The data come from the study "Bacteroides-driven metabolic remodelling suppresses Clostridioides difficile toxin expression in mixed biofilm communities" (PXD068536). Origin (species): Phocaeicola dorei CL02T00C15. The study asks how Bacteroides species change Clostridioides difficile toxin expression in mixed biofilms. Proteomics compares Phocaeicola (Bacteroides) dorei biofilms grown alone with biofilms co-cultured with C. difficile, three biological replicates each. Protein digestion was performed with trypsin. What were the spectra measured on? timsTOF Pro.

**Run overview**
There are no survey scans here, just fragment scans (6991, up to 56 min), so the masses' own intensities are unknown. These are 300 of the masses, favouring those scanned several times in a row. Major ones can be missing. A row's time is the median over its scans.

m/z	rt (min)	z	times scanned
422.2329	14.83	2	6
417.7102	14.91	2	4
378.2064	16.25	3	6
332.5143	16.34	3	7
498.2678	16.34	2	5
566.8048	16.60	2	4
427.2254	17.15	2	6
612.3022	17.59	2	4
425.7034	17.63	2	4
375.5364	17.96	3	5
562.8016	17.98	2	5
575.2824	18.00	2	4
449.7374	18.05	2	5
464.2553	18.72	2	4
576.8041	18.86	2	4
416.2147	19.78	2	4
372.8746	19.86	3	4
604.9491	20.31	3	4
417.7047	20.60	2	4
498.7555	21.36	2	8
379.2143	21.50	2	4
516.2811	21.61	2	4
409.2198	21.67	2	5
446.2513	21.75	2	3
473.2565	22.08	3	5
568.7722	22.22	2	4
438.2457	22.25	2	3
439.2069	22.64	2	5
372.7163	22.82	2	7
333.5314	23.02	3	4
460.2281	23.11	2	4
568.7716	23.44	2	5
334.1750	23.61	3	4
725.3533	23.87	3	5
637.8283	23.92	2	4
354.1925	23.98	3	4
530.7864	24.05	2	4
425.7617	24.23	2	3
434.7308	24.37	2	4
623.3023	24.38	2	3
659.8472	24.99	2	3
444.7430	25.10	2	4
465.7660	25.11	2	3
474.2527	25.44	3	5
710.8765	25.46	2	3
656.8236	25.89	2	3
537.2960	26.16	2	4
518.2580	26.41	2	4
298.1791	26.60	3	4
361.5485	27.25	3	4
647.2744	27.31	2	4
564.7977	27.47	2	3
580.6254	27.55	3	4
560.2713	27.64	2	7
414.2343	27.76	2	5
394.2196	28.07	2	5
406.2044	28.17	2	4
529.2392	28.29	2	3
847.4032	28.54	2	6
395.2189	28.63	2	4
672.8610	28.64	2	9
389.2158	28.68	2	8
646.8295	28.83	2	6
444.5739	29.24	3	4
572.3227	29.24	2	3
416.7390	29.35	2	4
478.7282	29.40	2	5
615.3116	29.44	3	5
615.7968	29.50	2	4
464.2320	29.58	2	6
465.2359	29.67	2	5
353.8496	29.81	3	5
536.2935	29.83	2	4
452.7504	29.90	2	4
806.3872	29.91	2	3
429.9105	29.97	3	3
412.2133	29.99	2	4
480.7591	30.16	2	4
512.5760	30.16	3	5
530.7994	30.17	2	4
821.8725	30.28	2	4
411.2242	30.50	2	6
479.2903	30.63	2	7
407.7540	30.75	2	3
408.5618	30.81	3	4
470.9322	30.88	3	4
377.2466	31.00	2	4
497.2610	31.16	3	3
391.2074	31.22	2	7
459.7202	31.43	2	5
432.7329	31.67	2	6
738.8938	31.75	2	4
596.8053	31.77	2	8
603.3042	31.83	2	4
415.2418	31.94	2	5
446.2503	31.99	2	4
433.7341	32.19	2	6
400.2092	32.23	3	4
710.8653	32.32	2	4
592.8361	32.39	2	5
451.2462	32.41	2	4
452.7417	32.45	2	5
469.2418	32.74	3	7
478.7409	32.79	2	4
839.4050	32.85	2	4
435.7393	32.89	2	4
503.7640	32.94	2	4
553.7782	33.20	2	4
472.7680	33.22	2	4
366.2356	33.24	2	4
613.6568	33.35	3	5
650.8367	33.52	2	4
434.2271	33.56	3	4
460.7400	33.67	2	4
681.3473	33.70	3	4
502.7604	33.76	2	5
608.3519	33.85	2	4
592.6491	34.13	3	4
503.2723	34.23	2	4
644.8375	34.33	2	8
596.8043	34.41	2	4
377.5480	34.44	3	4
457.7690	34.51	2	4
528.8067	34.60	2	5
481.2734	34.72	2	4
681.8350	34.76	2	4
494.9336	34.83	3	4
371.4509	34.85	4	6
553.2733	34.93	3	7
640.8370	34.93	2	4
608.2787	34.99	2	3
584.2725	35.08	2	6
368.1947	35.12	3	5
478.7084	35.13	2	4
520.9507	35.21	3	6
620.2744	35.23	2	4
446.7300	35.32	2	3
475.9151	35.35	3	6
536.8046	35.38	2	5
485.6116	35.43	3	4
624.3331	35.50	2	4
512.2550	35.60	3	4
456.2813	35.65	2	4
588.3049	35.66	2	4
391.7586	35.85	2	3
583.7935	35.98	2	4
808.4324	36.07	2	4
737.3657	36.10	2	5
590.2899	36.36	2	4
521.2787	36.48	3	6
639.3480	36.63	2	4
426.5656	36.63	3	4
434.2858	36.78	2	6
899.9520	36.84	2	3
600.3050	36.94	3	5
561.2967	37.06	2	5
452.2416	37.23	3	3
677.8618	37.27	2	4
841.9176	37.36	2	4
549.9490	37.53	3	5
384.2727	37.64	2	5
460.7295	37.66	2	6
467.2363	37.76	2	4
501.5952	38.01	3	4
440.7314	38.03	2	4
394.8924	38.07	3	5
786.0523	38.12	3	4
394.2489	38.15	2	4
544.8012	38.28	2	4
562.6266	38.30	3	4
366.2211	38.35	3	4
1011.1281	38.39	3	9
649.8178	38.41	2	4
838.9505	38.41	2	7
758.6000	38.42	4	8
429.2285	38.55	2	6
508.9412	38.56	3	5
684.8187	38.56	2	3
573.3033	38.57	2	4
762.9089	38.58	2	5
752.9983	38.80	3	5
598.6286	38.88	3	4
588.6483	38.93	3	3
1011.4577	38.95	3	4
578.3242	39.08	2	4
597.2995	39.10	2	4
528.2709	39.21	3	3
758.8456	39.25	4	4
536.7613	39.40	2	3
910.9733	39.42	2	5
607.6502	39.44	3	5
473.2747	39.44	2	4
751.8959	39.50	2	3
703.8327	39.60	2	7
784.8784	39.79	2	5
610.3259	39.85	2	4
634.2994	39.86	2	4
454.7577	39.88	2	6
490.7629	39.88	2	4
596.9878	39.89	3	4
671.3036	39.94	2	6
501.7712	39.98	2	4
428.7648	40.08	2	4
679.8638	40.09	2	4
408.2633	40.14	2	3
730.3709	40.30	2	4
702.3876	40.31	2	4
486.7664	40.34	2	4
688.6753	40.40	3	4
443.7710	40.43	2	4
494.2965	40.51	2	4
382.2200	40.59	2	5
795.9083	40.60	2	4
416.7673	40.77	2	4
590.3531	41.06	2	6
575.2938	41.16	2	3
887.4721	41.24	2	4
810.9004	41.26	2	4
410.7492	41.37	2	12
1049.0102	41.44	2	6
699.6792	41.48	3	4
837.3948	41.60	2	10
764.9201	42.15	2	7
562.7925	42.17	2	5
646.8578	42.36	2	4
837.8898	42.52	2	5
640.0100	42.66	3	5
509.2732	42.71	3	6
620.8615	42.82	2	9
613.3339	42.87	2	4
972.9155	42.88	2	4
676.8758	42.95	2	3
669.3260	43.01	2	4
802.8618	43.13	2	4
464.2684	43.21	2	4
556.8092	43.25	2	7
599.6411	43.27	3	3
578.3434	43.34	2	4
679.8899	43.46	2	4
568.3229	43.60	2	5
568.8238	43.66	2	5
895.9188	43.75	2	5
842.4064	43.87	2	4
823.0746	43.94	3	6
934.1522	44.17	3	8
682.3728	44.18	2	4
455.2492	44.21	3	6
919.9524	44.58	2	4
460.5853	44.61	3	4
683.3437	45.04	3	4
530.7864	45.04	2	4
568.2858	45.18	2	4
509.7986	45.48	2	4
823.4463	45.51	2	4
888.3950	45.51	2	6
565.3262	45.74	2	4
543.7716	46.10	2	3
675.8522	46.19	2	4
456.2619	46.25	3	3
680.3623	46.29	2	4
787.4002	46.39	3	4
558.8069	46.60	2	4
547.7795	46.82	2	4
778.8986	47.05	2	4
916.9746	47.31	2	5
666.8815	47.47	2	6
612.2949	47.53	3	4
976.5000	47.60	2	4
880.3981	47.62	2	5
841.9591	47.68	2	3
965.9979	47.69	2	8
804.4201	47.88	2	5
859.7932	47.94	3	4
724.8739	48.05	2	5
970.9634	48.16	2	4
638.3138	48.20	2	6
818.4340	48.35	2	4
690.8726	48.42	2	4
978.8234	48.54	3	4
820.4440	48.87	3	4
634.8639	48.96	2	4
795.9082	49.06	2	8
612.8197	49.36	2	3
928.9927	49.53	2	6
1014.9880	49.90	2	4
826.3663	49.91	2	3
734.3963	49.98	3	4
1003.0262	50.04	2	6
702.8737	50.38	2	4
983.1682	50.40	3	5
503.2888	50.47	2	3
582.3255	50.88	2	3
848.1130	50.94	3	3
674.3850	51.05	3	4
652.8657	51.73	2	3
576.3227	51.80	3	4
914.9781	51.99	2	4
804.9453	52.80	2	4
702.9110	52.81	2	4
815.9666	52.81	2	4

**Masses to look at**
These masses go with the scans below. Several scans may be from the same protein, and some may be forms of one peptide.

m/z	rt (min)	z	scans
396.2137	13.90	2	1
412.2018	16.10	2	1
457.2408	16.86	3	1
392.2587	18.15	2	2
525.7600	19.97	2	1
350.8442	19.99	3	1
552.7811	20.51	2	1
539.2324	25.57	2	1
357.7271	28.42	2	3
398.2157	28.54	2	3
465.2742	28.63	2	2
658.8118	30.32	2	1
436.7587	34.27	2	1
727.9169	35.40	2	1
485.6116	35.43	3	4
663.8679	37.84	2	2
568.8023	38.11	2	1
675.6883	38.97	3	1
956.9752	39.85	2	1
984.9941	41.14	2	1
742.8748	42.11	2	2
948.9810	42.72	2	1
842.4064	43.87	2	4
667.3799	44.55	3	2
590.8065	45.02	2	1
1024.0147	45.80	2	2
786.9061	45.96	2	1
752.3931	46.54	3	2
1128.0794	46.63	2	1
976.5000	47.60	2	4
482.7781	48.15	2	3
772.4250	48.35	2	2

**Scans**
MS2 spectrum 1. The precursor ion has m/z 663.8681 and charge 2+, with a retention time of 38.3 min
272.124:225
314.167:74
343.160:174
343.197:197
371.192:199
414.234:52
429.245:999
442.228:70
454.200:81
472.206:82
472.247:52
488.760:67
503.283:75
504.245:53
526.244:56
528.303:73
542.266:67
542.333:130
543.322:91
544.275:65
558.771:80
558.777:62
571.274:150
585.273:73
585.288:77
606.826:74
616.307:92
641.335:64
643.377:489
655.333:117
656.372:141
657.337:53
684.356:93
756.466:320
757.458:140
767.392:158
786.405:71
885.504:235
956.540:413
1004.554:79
Peptide: VGDVAEITIPQGK
Confidence: very strong, 99%
Matched peaks: y4 = 429.245, y5 = 542.333, y6 = 643.377, y7 = 756.466, y8 = 885.504, y9 = 956.540, y10++ = 528.303, b3 = 272.124, b4 = 371.192, b5 = 442.228, b6 = 571.274, b7 = 684.356, b8-H2O = 767.392, a4 = 343.197, a5 = 414.234, int(GDVA) = 343.160

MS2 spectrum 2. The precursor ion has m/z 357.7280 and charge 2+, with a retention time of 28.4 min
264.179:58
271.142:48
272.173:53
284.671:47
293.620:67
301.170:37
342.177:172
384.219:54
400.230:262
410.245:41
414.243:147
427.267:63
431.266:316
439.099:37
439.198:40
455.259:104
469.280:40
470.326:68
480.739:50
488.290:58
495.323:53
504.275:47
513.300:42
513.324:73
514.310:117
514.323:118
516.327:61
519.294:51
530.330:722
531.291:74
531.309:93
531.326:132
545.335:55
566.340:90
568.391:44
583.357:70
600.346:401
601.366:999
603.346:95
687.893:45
Peptide: IAVGNLK
Confidence: strong, 95%
Matched peaks: y4 = 431.266, y5 = 530.330, y6 = 601.366, b5 = 455.259, y4-NH3 = 414.243, y5-NH3 = 513.300, a5 = 427.267, int(VGN) = 271.142, int(AVGN) = 342.177

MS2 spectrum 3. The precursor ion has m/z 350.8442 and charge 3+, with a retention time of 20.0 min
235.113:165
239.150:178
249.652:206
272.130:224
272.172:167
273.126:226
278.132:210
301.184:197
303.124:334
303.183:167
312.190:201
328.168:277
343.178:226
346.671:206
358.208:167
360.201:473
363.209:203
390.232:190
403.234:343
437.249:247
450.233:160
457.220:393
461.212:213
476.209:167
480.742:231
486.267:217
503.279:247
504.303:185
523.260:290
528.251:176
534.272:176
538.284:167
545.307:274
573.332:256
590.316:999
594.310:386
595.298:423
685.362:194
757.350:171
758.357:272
Peptide: VGHYAYANR
Confidence: very strong, 98%
Matched peaks: y3 = 360.201, y4 = 523.260, y5 = 594.310, y6 = 757.350, b4 = 457.220, b5 = 528.251, y2-NH3 = 272.130, y3-NH3 = 343.178

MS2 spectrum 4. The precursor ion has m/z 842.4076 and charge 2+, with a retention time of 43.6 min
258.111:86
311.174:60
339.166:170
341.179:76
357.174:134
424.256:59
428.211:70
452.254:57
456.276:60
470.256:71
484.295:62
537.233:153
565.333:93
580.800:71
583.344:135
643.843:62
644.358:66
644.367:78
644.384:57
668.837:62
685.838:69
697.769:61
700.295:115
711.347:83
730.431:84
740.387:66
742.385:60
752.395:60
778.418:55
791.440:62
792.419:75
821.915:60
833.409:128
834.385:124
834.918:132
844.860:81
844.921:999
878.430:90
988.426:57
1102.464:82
Peptide: EQVILNTWYGGEM[Oxidation]K
Confidence: strong, 90%
Matched peaks: y5 = 537.233, y6 = 700.295, b2 = 258.111, b3 = 357.174, b4 = 470.256, b5 = 583.344, b3-H2O = 339.166, b4-H2O = 452.254, b5-H2O = 565.333, precursor-H2O++ = 833.409

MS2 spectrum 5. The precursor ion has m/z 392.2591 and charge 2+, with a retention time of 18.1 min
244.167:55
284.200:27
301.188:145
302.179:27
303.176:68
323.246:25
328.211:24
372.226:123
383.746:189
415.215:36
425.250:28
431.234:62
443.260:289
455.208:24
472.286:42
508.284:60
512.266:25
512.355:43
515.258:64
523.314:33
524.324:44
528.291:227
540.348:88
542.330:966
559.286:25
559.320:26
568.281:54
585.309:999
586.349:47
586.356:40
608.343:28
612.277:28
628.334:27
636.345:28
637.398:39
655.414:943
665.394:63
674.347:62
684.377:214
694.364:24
Peptide: KLVAAGPK
Confidence: very strong, 99%
Matched peaks: y2 = 244.167, y3 = 301.188, y4 = 372.226, y5 = 443.260, y6 = 542.330, y7 = 655.414, y7++ = 328.211, b6 = 540.348, b7 = 637.398, b3-H2O = 323.246, b6-NH3 = 523.314, a6 = 512.355, precursor-NH3++ = 383.746

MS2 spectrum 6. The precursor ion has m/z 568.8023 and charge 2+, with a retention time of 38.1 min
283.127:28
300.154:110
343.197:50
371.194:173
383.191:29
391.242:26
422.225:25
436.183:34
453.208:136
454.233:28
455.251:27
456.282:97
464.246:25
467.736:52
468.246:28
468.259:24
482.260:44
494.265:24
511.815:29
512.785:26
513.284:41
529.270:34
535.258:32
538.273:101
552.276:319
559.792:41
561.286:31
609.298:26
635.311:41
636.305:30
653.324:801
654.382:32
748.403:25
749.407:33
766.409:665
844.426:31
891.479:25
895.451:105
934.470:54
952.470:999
Peptide: ALGELTVYDR
Confidence: very strong, 99%
Matched peaks: y3 = 453.208, y4 = 552.276, y5 = 653.324, y6 = 766.409, y7 = 895.451, y8 = 952.470, b4 = 371.194, y3-NH3 = 436.183, y5-H2O = 635.311, y6-H2O = 748.403, y8-H2O = 934.470, y8-H2O++ = 467.736, a4 = 343.197, precursor-H2O++ = 559.792, int(LGE) = 300.154

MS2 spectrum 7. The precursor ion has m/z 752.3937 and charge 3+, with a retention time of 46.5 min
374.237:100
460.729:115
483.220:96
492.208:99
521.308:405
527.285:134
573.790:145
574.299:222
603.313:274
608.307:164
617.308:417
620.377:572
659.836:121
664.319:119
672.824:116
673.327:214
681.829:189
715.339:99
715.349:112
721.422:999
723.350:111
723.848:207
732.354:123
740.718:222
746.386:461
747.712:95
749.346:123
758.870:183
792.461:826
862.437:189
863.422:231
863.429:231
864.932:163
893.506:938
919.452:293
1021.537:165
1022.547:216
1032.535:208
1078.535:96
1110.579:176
Peptide: VDNYKELGLNSETATVFNLK
Confidence: very strong, 99%
Matched peaks: y3 = 374.237, y4 = 521.308, y5 = 620.377, y6 = 721.422, y7 = 792.461, y8 = 893.506, y9 = 1022.547, b4 = 492.208, b6 = 749.346, b7 = 862.437, b8 = 919.452, b9 = 1032.535, b10++ = 573.790, b11++ = 617.308, b12++ = 681.829, b13++ = 732.354, y11-H2O++ = 603.313, b11-H2O++ = 608.307, b12-H2O++ = 672.824, b13-H2O++ = 723.350, b14-H2O++ = 758.870, precursor-H2O+++ = 746.386

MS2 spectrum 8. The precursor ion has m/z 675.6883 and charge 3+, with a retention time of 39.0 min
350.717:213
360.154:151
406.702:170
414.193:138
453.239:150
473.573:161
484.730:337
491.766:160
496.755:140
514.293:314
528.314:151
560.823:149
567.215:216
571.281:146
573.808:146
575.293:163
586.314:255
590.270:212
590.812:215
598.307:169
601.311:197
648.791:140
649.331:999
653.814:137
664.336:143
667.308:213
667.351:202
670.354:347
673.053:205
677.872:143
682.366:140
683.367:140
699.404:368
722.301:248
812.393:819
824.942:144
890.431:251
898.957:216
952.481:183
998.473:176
Peptide: TKEQVILNTWYGGEMKK
Confidence: strong, 90%
Matched peaks: y6 = 649.331, y7 = 812.393, y7++ = 406.702, y8 = 998.473, b5 = 586.314, b6 = 699.404, b9++ = 514.293, b6-NH3 = 682.366

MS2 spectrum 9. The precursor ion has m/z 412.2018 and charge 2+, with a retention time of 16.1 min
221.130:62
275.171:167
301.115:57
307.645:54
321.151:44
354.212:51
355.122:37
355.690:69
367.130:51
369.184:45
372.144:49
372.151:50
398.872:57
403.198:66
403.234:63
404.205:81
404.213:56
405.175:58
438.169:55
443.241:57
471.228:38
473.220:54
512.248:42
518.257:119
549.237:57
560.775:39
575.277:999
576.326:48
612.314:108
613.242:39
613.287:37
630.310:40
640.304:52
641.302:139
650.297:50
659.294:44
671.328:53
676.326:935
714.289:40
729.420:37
Peptide: FTGNEAGK
Confidence: very strong, 99%
Matched peaks: y3 = 275.171, y4 = 404.213, y5 = 518.257, y6 = 575.277, y7 = 676.326, y7-NH3 = 659.294, a2 = 221.130, precursor-H2O++ = 403.198, int(GNE) = 301.115, int(GNEA) = 372.151

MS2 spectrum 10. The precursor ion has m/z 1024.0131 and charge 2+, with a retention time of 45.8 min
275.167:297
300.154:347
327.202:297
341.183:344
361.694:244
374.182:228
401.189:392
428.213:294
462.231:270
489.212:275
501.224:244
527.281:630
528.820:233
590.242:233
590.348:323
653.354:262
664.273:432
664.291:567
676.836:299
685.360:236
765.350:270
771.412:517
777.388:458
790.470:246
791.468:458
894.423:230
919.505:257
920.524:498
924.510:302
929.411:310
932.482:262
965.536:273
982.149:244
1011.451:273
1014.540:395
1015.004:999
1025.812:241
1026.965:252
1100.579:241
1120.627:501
Peptide: LADSNYTYTVESITITGAK
Confidence: strong, 90%
Matched peaks: y3 = 275.167, y6 = 590.348, y8 = 790.470, y9 = 919.505, b3 = 300.154, b5 = 501.224, b6 = 664.291, b7 = 765.350, b9-H2O = 1011.451, precursor-H2O++ = 1015.004

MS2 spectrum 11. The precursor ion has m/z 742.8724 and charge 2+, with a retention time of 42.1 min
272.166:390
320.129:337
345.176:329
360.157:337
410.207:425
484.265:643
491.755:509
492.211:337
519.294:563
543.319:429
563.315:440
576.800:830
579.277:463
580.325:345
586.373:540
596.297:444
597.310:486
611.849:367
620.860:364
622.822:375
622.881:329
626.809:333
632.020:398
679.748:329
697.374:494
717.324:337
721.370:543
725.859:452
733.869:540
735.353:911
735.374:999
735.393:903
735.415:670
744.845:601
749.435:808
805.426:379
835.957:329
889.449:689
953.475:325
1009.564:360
Peptide: GAYVDTEYIAGGLR
Confidence: weak, 60%
Matched peaks: y6 = 586.373, y7 = 749.435, y11++ = 597.310, precursor-H2O++ = 733.869

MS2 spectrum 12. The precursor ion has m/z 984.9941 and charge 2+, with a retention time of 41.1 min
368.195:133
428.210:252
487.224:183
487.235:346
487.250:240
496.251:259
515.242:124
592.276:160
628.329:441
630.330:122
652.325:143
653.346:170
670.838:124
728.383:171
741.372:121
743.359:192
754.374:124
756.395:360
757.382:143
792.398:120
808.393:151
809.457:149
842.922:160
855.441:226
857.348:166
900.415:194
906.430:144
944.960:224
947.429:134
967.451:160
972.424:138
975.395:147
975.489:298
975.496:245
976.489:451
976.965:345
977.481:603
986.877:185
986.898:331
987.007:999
Peptide: GQVTELGAVNVM[Oxidation]TGVYTGR as its M+1 isotope
Confidence: very weak, 15%
Close rivals: GQVTELGAVN[Deamidated]VM[Oxidation]TGVYTGR - very weak, 10%
Either deamidation, or the instrument picked a heavier isotope.
Matched peaks, taking the likeliest candidate: y4 = 496.251, y8 = 900.415, y13++ = 670.838, b5 = 515.242, b6 = 628.329, b8 = 756.395, b9 = 855.441, b4-H2O = 368.195, a5 = 487.250, precursor-H2O++ = 975.489

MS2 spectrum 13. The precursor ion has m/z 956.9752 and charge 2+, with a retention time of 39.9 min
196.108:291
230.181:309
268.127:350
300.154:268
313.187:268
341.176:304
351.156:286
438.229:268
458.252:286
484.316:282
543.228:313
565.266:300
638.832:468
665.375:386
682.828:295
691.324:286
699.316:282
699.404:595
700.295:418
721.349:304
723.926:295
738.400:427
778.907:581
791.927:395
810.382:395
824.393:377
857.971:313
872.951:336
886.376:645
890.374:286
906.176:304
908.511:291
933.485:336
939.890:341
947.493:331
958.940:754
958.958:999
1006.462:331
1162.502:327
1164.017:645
Relative to scan 8, the neutral mass is about 112.11 Da lighter. The peaks in common include scan 8's b6. Moved by the same mass: that scan's y7 to 700.295 (y6 here), y8 to 886.376 (y7 here).
Peptide: TKEQVILNTWYGGEM[Oxidation]K
Confidence: weak, 60%
Matched peaks: y6 = 700.295, y7 = 886.376, b6 = 699.404, b3-H2O = 341.176, b8-H2O = 908.511

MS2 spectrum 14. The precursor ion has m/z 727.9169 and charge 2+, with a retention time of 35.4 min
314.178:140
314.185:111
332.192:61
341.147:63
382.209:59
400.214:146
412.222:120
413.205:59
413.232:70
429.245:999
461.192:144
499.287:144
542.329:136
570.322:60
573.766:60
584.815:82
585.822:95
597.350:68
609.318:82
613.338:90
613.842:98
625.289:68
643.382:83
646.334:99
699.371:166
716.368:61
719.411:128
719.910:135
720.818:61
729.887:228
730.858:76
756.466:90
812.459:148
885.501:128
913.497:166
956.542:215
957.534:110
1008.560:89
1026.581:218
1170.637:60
Against scan 1, this peptide measures about 128.10 Da heavier. Shared peaks include scan 1's y4, y5, y6, y7, y8 and y9. Moved by the same mass: that scan's b3 to 400.214 (b4 here), b4 to 499.287 (b5 here), b5 to 570.322 (b6 here), b6 to 699.371 (b7 here), b7 to 812.459 (b8 here).
Peptide: KVGDVAEITIPQGK
Confidence: very strong, 99%
Matched peaks: y3 = 332.192, y4 = 429.245, y5 = 542.329, y6 = 643.382, y7 = 756.466, y8 = 885.501, y9 = 956.542, y11 = 1170.637, y11++ = 585.822, b4 = 400.214, b5 = 499.287, b6 = 570.322, b7 = 699.371, b8 = 812.459, b9 = 913.497, b10 = 1026.581, y4-NH3 = 412.222, b4-H2O = 382.209, b10-H2O = 1008.560

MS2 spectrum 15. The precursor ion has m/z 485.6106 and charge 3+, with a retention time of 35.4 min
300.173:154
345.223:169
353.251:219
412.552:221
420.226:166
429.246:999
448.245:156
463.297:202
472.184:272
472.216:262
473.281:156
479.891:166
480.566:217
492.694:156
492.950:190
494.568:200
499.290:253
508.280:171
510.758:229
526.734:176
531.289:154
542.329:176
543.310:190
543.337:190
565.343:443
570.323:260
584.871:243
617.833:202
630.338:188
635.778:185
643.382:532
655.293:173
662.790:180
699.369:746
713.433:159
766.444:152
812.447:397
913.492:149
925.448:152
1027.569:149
The same neutral mass as scan 14, at another charge and at about the same time. Recurring here: that scan's b5, b6, b7, b8, b9, y4, y5 and y6.
Peptide: KVGDVAEITIPQGK
Confidence: strong, 90%
Matched peaks: y4 = 429.246, y5 = 542.329, y6 = 643.382, b5 = 499.290, b6 = 570.323, b7 = 699.369, b8 = 812.447, b9 = 913.492, b9-H2O++ = 448.245, b12-NH3++ = 617.833

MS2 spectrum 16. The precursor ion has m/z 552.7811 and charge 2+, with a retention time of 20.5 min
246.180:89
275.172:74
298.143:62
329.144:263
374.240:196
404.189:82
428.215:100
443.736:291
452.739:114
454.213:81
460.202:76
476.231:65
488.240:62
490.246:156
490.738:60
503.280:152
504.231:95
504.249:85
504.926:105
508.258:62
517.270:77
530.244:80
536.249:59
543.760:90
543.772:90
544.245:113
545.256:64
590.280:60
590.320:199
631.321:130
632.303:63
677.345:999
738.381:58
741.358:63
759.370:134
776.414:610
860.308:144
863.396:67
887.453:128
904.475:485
Peptide: AEQVSSEVAGK
Confidence: very strong, 99%
Matched peaks: y3 = 275.172, y4 = 374.240, y5 = 503.280, y6 = 590.320, y7 = 677.345, y8 = 776.414, y9 = 904.475, y9++ = 452.739, y10++ = 517.270, b3 = 329.144, b4 = 428.215, y9-NH3 = 887.453, y9-H2O++ = 443.736, y10-H2O++ = 508.258, precursor-H2O++ = 543.772

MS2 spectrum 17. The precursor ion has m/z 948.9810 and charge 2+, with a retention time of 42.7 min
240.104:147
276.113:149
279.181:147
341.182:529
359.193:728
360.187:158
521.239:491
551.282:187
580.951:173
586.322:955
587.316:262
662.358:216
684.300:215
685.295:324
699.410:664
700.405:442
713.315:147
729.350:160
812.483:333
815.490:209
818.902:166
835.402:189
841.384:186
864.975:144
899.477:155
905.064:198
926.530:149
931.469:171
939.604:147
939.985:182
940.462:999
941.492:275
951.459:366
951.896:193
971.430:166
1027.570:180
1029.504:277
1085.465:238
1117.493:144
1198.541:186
Relative to scan 8, the neutral mass is about 128.10 Da lighter. Recurring here: scan 8's b5 and b6. Moved by the same mass: scan 8's y6 to 521.239 (y5 here), y7 to 684.300 (y6 here).
Peptide: TKEQVILNTWYGGEMK
Confidence: very strong, 99%
Matched peaks: y5 = 521.239, y6 = 684.300, y8 = 971.430, y9 = 1085.465, y10 = 1198.541, b3 = 359.193, b5 = 586.322, b6 = 699.410, b7 = 812.483, b8 = 926.530, b9 = 1027.570, b3-H2O = 341.182, precursor-H2O++ = 939.985, precursor-NH3++ = 940.462

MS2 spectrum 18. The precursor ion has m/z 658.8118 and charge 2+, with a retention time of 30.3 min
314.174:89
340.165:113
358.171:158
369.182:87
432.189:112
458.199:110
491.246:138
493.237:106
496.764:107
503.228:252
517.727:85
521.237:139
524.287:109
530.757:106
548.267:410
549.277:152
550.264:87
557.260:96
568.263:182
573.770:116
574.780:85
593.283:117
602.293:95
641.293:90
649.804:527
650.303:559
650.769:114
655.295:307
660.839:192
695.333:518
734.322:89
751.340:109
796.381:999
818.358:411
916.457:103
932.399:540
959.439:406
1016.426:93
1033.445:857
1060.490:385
Peptide: GGAATYTFGGTEGK
Confidence: strong, 90%
Matched peaks: y5 = 491.246, y6 = 548.267, y7 = 695.333, y8 = 796.381, y9 = 959.439, y10 = 1060.490, b5 = 358.171, b6 = 521.237, y11-H2O++ = 557.260, b5-H2O = 340.165, b6-H2O = 503.228, b8-H2O = 751.340, a6 = 493.237, precursor-H2O++ = 649.804, precursor-NH3++ = 650.303
Probable co-eluting peptide: DGITNYSYEEK (2+), giving y4 = 568.263, y5 = 655.295, y6 = 818.358, y7 = 932.399, y8 = 1033.445

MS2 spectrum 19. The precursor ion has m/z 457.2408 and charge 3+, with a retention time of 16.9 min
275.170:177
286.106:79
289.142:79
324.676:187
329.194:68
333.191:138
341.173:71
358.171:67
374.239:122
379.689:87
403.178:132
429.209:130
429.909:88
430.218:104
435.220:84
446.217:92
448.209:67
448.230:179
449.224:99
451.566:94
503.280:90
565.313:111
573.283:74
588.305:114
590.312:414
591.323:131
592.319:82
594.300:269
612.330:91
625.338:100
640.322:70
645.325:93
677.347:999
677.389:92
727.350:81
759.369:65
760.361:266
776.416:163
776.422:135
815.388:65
Against scan 16, the neutral mass is about 265.15 Da heavier. Recurring here: that scan's y3, y4, y5, y6, y7 and y8. Shifted by that mass: scan 16's b3 to 594.300 (b5 here).
Peptide: HKAEQVSSEVAGK
Confidence: very strong, 99%
Matched peaks: y3 = 275.170, y4 = 374.239, y5 = 503.280, y6 = 590.312, y7 = 677.347, y8 = 776.416, b5 = 594.300, y6-NH3 = 573.283, b4-H2O = 448.230, b5-NH3++ = 289.142, precursor-NH3+++ = 451.566, int(VSSE) = 403.178

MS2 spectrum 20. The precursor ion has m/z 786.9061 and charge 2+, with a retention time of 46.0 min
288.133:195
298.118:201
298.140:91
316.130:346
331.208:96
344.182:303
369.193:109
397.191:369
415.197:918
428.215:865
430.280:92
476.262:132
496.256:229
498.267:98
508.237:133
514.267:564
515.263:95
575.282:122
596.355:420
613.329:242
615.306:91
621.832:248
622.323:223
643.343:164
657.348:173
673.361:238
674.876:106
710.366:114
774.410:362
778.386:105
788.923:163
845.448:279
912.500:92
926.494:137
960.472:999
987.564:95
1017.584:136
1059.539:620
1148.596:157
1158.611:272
Peptide: EWVVVDATDQVVGR
Confidence: very strong, 99%
Matched peaks: y3 = 331.208, y4 = 430.280, y6 = 673.361, y7 = 774.410, y8 = 845.448, y9 = 960.472, y10 = 1059.539, y11 = 1158.611, b2 = 316.130, b3 = 415.197, b4 = 514.267, b5 = 613.329, b2-H2O = 298.118, b3-H2O = 397.191, b4-H2O = 496.256, a2 = 288.133, precursor-NH3++ = 778.386

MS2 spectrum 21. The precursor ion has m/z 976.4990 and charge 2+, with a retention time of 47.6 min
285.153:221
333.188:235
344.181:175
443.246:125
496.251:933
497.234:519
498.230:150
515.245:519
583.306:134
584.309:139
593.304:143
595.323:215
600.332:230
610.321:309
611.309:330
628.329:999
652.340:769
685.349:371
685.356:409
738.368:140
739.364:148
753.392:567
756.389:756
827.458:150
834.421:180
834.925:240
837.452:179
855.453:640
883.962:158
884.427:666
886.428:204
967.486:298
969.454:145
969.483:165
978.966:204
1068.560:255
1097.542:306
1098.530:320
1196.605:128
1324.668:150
Peptide: GQVTELGAVNVMTGVYTGR
Confidence: very strong, 99%
Matched peaks: y3 = 333.188, y4 = 496.251, y5 = 595.323, y6 = 652.340, y7 = 753.392, y8 = 884.427, y10 = 1097.542, y11 = 1196.605, y13 = 1324.668, y16++ = 834.421, y17++ = 883.962, b3 = 285.153, b5 = 515.245, b6 = 628.329, b7 = 685.349, b8 = 756.389, b9 = 855.453, b10 = 969.483, b11 = 1068.560, b5-H2O = 497.234, b6-H2O = 610.321, b6-NH3 = 611.309, b8-H2O = 738.368, b8-NH3 = 739.364, b9-H2O = 837.452, a6 = 600.332, a9 = 827.458, precursor-H2O++ = 967.486, int(TEL) = 344.181, int(VTEL) = 443.246, y16++ isotope = 834.925

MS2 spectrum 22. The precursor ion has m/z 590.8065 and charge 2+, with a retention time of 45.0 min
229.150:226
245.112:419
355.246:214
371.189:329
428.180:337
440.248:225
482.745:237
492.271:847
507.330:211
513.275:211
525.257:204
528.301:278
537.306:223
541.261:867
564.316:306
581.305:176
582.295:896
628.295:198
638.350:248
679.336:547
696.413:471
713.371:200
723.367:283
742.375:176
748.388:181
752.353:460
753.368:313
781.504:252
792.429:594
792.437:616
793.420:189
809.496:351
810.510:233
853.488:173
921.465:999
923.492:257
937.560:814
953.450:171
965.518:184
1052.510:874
Peptide: KMELDELFR
Confidence: very strong, 99%
Matched peaks: y4 = 564.316, y5 = 679.336, y6 = 792.429, y7 = 921.465, y8 = 1052.510, precursor-NH3++ = 582.295

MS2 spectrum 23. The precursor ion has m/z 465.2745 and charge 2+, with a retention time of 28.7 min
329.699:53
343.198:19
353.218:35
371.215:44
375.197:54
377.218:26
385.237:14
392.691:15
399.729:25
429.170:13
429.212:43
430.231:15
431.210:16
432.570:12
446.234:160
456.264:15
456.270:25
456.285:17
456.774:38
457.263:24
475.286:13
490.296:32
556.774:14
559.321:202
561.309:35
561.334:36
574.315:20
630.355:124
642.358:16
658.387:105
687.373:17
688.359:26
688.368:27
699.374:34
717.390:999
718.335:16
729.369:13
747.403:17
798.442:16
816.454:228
Peptide: IVSAIAEAR
Confidence: very strong, 99%
Matched peaks: y3 = 375.197, y4 = 446.234, y5 = 559.321, y6 = 630.355, y7 = 717.390, y8 = 816.454, y4-NH3 = 429.212, y7-H2O = 699.374, y8-H2O = 798.442, y8-H2O++ = 399.729, b4-H2O = 353.218, precursor-H2O++ = 456.270, int(SAIA) = 343.198

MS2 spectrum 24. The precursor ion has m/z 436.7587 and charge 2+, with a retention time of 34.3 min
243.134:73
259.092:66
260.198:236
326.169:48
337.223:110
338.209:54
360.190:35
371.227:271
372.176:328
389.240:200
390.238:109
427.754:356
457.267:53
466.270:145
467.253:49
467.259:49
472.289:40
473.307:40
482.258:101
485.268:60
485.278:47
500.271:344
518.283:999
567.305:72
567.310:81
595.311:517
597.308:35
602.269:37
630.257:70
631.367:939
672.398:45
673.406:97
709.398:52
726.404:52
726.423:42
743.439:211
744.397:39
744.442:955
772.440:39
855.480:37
Peptide: QLIEELK
Confidence: strong, 90%
Close rivals: QIIEELK - very weak, 10%
I/L variants: identical fragment masses.
Matched peaks, taking the likeliest candidate: y2 = 260.198, y3 = 389.240, y4 = 518.283, y5 = 631.367, b6 = 726.404, y3-H2O = 371.227, y4-H2O = 500.271, b3-H2O = 337.223, b3-NH3 = 338.209, b4-H2O = 466.270, b4-NH3 = 467.253, b5-H2O = 595.311, precursor-H2O++ = 427.754, int(IE) = 243.134, int(EE) = 259.092, int(IEE) = 372.176

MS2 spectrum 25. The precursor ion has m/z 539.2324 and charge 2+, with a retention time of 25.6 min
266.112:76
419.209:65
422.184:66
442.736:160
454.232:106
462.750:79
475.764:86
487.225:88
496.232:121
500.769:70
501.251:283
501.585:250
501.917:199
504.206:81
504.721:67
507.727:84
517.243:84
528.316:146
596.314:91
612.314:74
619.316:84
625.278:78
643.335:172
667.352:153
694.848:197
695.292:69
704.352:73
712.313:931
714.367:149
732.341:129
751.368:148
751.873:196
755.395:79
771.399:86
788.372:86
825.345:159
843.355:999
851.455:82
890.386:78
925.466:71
Peptide: AYMSEEGYK
Confidence: very strong, 99%
Matched peaks: y4 = 496.232, y5 = 625.278, y6 = 712.313, y7 = 843.355, y7++ = 422.184, y6-NH3 = 695.292, y7-H2O = 825.345

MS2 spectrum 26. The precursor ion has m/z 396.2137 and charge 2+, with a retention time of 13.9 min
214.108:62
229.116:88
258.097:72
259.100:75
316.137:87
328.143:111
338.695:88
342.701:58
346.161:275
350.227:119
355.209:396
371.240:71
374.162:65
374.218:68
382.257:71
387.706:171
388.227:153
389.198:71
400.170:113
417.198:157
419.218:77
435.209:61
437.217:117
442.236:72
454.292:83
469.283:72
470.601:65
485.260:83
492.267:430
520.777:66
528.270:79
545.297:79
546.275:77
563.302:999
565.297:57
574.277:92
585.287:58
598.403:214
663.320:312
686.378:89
Peptide: DLAHHAK
Confidence: very strong, 99%
Matched peaks: y3 = 355.209, y4 = 492.267, y5 = 563.302, y6++ = 338.695, b2 = 229.116, b4 = 437.217, b5 = 574.277, y5-NH3 = 546.275, int(AHH) = 346.161, int(AHHA) = 417.198

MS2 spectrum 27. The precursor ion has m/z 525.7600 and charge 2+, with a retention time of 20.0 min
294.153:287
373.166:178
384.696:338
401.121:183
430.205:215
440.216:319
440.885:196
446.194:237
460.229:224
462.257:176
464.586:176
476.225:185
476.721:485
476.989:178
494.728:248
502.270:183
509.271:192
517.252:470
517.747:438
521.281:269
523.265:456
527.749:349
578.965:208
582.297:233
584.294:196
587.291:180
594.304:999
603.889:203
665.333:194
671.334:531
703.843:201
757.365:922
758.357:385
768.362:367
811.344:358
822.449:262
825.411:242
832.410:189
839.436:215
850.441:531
Same neutral mass as scan 3, in a different charge state and at about the same time. Recurring here: that scan's y4, y5 and y6.
Peptide: VGHYAYANR
Confidence: strong, 95%
Matched peaks: y4 = 523.265, y5 = 594.304, y6 = 757.365, y8++ = 476.225, b3 = 294.153, precursor-NH3++ = 517.252

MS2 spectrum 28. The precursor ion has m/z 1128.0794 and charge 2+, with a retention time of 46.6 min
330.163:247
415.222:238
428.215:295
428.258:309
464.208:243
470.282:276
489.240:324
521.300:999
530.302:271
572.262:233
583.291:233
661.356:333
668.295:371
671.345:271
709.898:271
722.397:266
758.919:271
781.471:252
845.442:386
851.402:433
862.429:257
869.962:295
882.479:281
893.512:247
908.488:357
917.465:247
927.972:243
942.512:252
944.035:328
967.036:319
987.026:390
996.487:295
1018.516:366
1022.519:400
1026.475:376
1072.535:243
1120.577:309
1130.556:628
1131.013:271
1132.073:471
The same neutral mass as scan 7, at another charge and at about the same time. The peaks in common include scan 7's b7, y4 and y8.
Peptide: VDNYKELGLNSETATVFNLK
Confidence: weak, 60%
Matched peaks: y4 = 521.300, y8 = 893.512, y16++ = 882.479, b7 = 862.429

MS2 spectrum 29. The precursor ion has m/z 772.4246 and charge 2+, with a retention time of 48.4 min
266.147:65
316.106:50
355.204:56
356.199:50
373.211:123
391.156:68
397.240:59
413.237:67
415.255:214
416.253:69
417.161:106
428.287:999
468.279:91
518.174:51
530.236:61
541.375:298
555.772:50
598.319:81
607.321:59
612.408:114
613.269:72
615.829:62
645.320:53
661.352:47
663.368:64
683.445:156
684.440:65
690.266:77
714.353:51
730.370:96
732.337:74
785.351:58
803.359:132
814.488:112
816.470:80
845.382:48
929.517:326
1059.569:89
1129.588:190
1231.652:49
Peptide: TVITAEDMAALPALK
Confidence: very strong, 99%
Matched peaks: y4 = 428.287, y5 = 541.375, y6 = 612.408, y7 = 683.445, y8 = 814.488, y9 = 929.517, y11 = 1129.588, y12++ = 615.829, b4 = 415.255, b7 = 730.370, y12-NH3++ = 607.321, y13-H2O++ = 663.368, b4-H2O = 397.240, b5-H2O = 468.279, int(TAED) = 417.161

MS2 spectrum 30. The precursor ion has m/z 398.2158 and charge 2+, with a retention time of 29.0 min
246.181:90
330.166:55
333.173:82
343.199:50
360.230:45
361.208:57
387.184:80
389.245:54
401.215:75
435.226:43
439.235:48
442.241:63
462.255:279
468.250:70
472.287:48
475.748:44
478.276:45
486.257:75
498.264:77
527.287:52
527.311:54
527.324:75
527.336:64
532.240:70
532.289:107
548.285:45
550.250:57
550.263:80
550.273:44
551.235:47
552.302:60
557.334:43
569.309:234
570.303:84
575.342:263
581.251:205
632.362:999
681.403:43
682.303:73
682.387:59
Peptide: YGITDVK
Confidence: very strong, 99%
Matched peaks: y2 = 246.181, y3 = 361.208, y4 = 462.255, y5 = 575.342, y6 = 632.362, b4 = 435.226, b5 = 550.250, y3-H2O = 343.199, y5-H2O = 557.334, b5-H2O = 532.240, int(ITD) = 330.166, int(GITD) = 387.184

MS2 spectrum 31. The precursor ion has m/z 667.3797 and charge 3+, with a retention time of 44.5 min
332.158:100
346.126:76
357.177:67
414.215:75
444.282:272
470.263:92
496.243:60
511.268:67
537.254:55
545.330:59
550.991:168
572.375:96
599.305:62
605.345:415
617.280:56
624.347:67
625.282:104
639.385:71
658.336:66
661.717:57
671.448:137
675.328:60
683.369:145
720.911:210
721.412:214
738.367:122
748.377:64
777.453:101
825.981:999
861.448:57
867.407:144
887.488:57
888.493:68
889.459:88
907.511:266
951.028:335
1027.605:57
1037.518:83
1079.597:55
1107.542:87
Peptide: VSYPIYHIENIVKPISK
Confidence: very strong, 99%
Matched peaks: y4 = 444.282, y5 = 572.375, y6 = 671.448, y9 = 1027.605, y11++ = 639.385, y12++ = 720.911, y13++ = 777.453, y14++ = 825.981, y14+++ = 550.991, y15++ = 907.511, y15+++ = 605.345, y16++ = 951.028, b3-H2O = 332.158, int(IEN) = 357.177, int(IYH) = 414.215, int(IENI) = 470.263, int(PIYH) = 511.268, int(PIYHI) = 624.347, y12++ isotope = 721.412

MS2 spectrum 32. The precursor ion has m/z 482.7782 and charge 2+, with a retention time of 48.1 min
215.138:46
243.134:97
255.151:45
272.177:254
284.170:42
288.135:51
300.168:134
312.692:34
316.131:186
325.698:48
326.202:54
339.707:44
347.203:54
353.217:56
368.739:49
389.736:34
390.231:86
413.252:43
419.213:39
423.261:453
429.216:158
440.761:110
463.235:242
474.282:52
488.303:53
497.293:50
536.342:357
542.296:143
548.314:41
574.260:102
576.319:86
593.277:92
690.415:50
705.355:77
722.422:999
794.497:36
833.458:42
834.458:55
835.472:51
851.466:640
Peptide: IEWIYLK
Confidence: very strong, 99%
Matched peaks: y3 = 423.261, y4 = 536.342, y5 = 722.422, y6 = 851.466, b2 = 243.134, b3 = 429.216, b4 = 542.296, b5 = 705.355, y6-H2O = 833.458, a2 = 215.138, int(WI-CO) = 272.177, int(EW-CO) = 288.135, int(WI) = 300.168, int(EW) = 316.131, int(WIY) = 463.235, int(WIYL) = 576.319

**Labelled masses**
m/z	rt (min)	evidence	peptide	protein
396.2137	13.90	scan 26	DLAHHAK	YtxH domain-containing protein (A0A076IWA2)
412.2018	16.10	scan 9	FTGNEAGK	pckA
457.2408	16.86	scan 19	HKAEQVSSEVAGK	YtxH domain-containing protein (A0A076IWA2)
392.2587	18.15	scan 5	KLVAAGPK	pckA
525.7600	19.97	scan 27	VGHYAYANR	D-2-hydroxyacid dehydrogenase (A0AB35CCR5)
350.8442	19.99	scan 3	VGHYAYANR	D-2-hydroxyacid dehydrogenase (A0AB35CCR5)
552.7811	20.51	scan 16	AEQVSSEVAGK	YtxH domain-containing protein (A0A076IWA2)
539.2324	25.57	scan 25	AYMSEEGYK	greA
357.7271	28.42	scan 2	IAVGNLK	D-2-hydroxyacid dehydrogenase (A0AB35CCR5)
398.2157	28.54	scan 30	YGITDVK	pckA
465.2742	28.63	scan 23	IVSAIAEAR	greA
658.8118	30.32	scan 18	GGAATYTFGGTEGK	Fimbrillin family protein (A0A412ZJ21)
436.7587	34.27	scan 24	QLIEELK	greA
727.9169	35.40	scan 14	KVGDVAEITIPQGK	greA
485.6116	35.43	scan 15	KVGDVAEITIPQGK	greA
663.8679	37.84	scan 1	VGDVAEITIPQGK	greA
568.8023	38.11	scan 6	ALGELTVYDR	D-2-hydroxyacid dehydrogenase (A0AB35CCR5)
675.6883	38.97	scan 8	TKEQVILNTWYGGEMKK	pckA
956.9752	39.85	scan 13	TKEQVILNTWYGGEM[Oxidation]K (uncertain)	pckA, if the peptide is right
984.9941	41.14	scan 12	GQVTELGAVNVM[Oxidation]TGVYTGR as its M+1 isotope (only a guess)	pckA, if the peptide is right
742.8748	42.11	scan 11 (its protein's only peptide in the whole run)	GAYVDTEYIAGGLR (uncertain)	DUF4988 domain-containing protein (A0AAE4LWN0), if the peptide is right (rests on one peptide)
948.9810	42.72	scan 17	TKEQVILNTWYGGEMK	pckA
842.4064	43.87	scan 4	EQVILNTWYGGEM[Oxidation]K	pckA
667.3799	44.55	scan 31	VSYPIYHIENIVKPISK	pckA
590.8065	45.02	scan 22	KMELDELFR	D-2-hydroxyacid dehydrogenase (A0AB35CCR5)
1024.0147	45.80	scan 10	LADSNYTYTVESITITGAK	Fimbrillin family protein (A0A412ZJ21)
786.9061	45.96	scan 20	EWVVVDATDQVVGR	rplM
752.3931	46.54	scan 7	VDNYKELGLNSETATVFNLK	pckA
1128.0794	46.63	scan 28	VDNYKELGLNSETATVFNLK (uncertain)	pckA, if the peptide is right
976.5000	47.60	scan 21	GQVTELGAVNVMTGVYTGR	pckA
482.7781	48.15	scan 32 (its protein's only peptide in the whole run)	IEWIYLK	DUF4348 domain-containing protein (A0A5C6KI75) (rests on one peptide)
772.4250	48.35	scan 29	TVITAEDMAALPALK	D-2-hydroxyacid dehydrogenase (A0AB35CCR5)

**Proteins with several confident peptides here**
- Scans 1, 14, 15, 23, 24 and 25: 5 peptides of Transcription elongation factor GreA (greA, A0A5C6KY79). These scans cover residues 2-17, 27-35 and 131-144 of its 154 residues.
- Scans 2, 3, 6, 22, 27 and 29: 5 peptides of D-2-hydroxyacid dehydrogenase (KSU80_19600, A0AB35CCR5). These scans cover residues 23-32, 53-67, 117-125, 190-198 and 299-305 of its 318 residues.
- Scans 4, 5, 7, 8, 9, 17, 21, 30 and 31: 9 peptides of Phosphoenolpyruvate carboxykinase (ATP) (pckA, A0A5C6KYV7). These scans cover residues 9-15, 41-59, 171-207, 329-345 and 519-534 of its 535 residues. Scans 12, 13 and 28 may belong here too.
- Scans 10 and 18: 2 peptides of Fimbrillin family protein (DWW04_03820, A0A412ZJ21). These scans cover residues 177-209 of its 329 residues.
- Scans 16, 19 and 26: 3 peptides of YtxH domain-containing protein (CE91St7_44920, A0A076IWA2). These scans cover residues 49-68 of its 86 residues.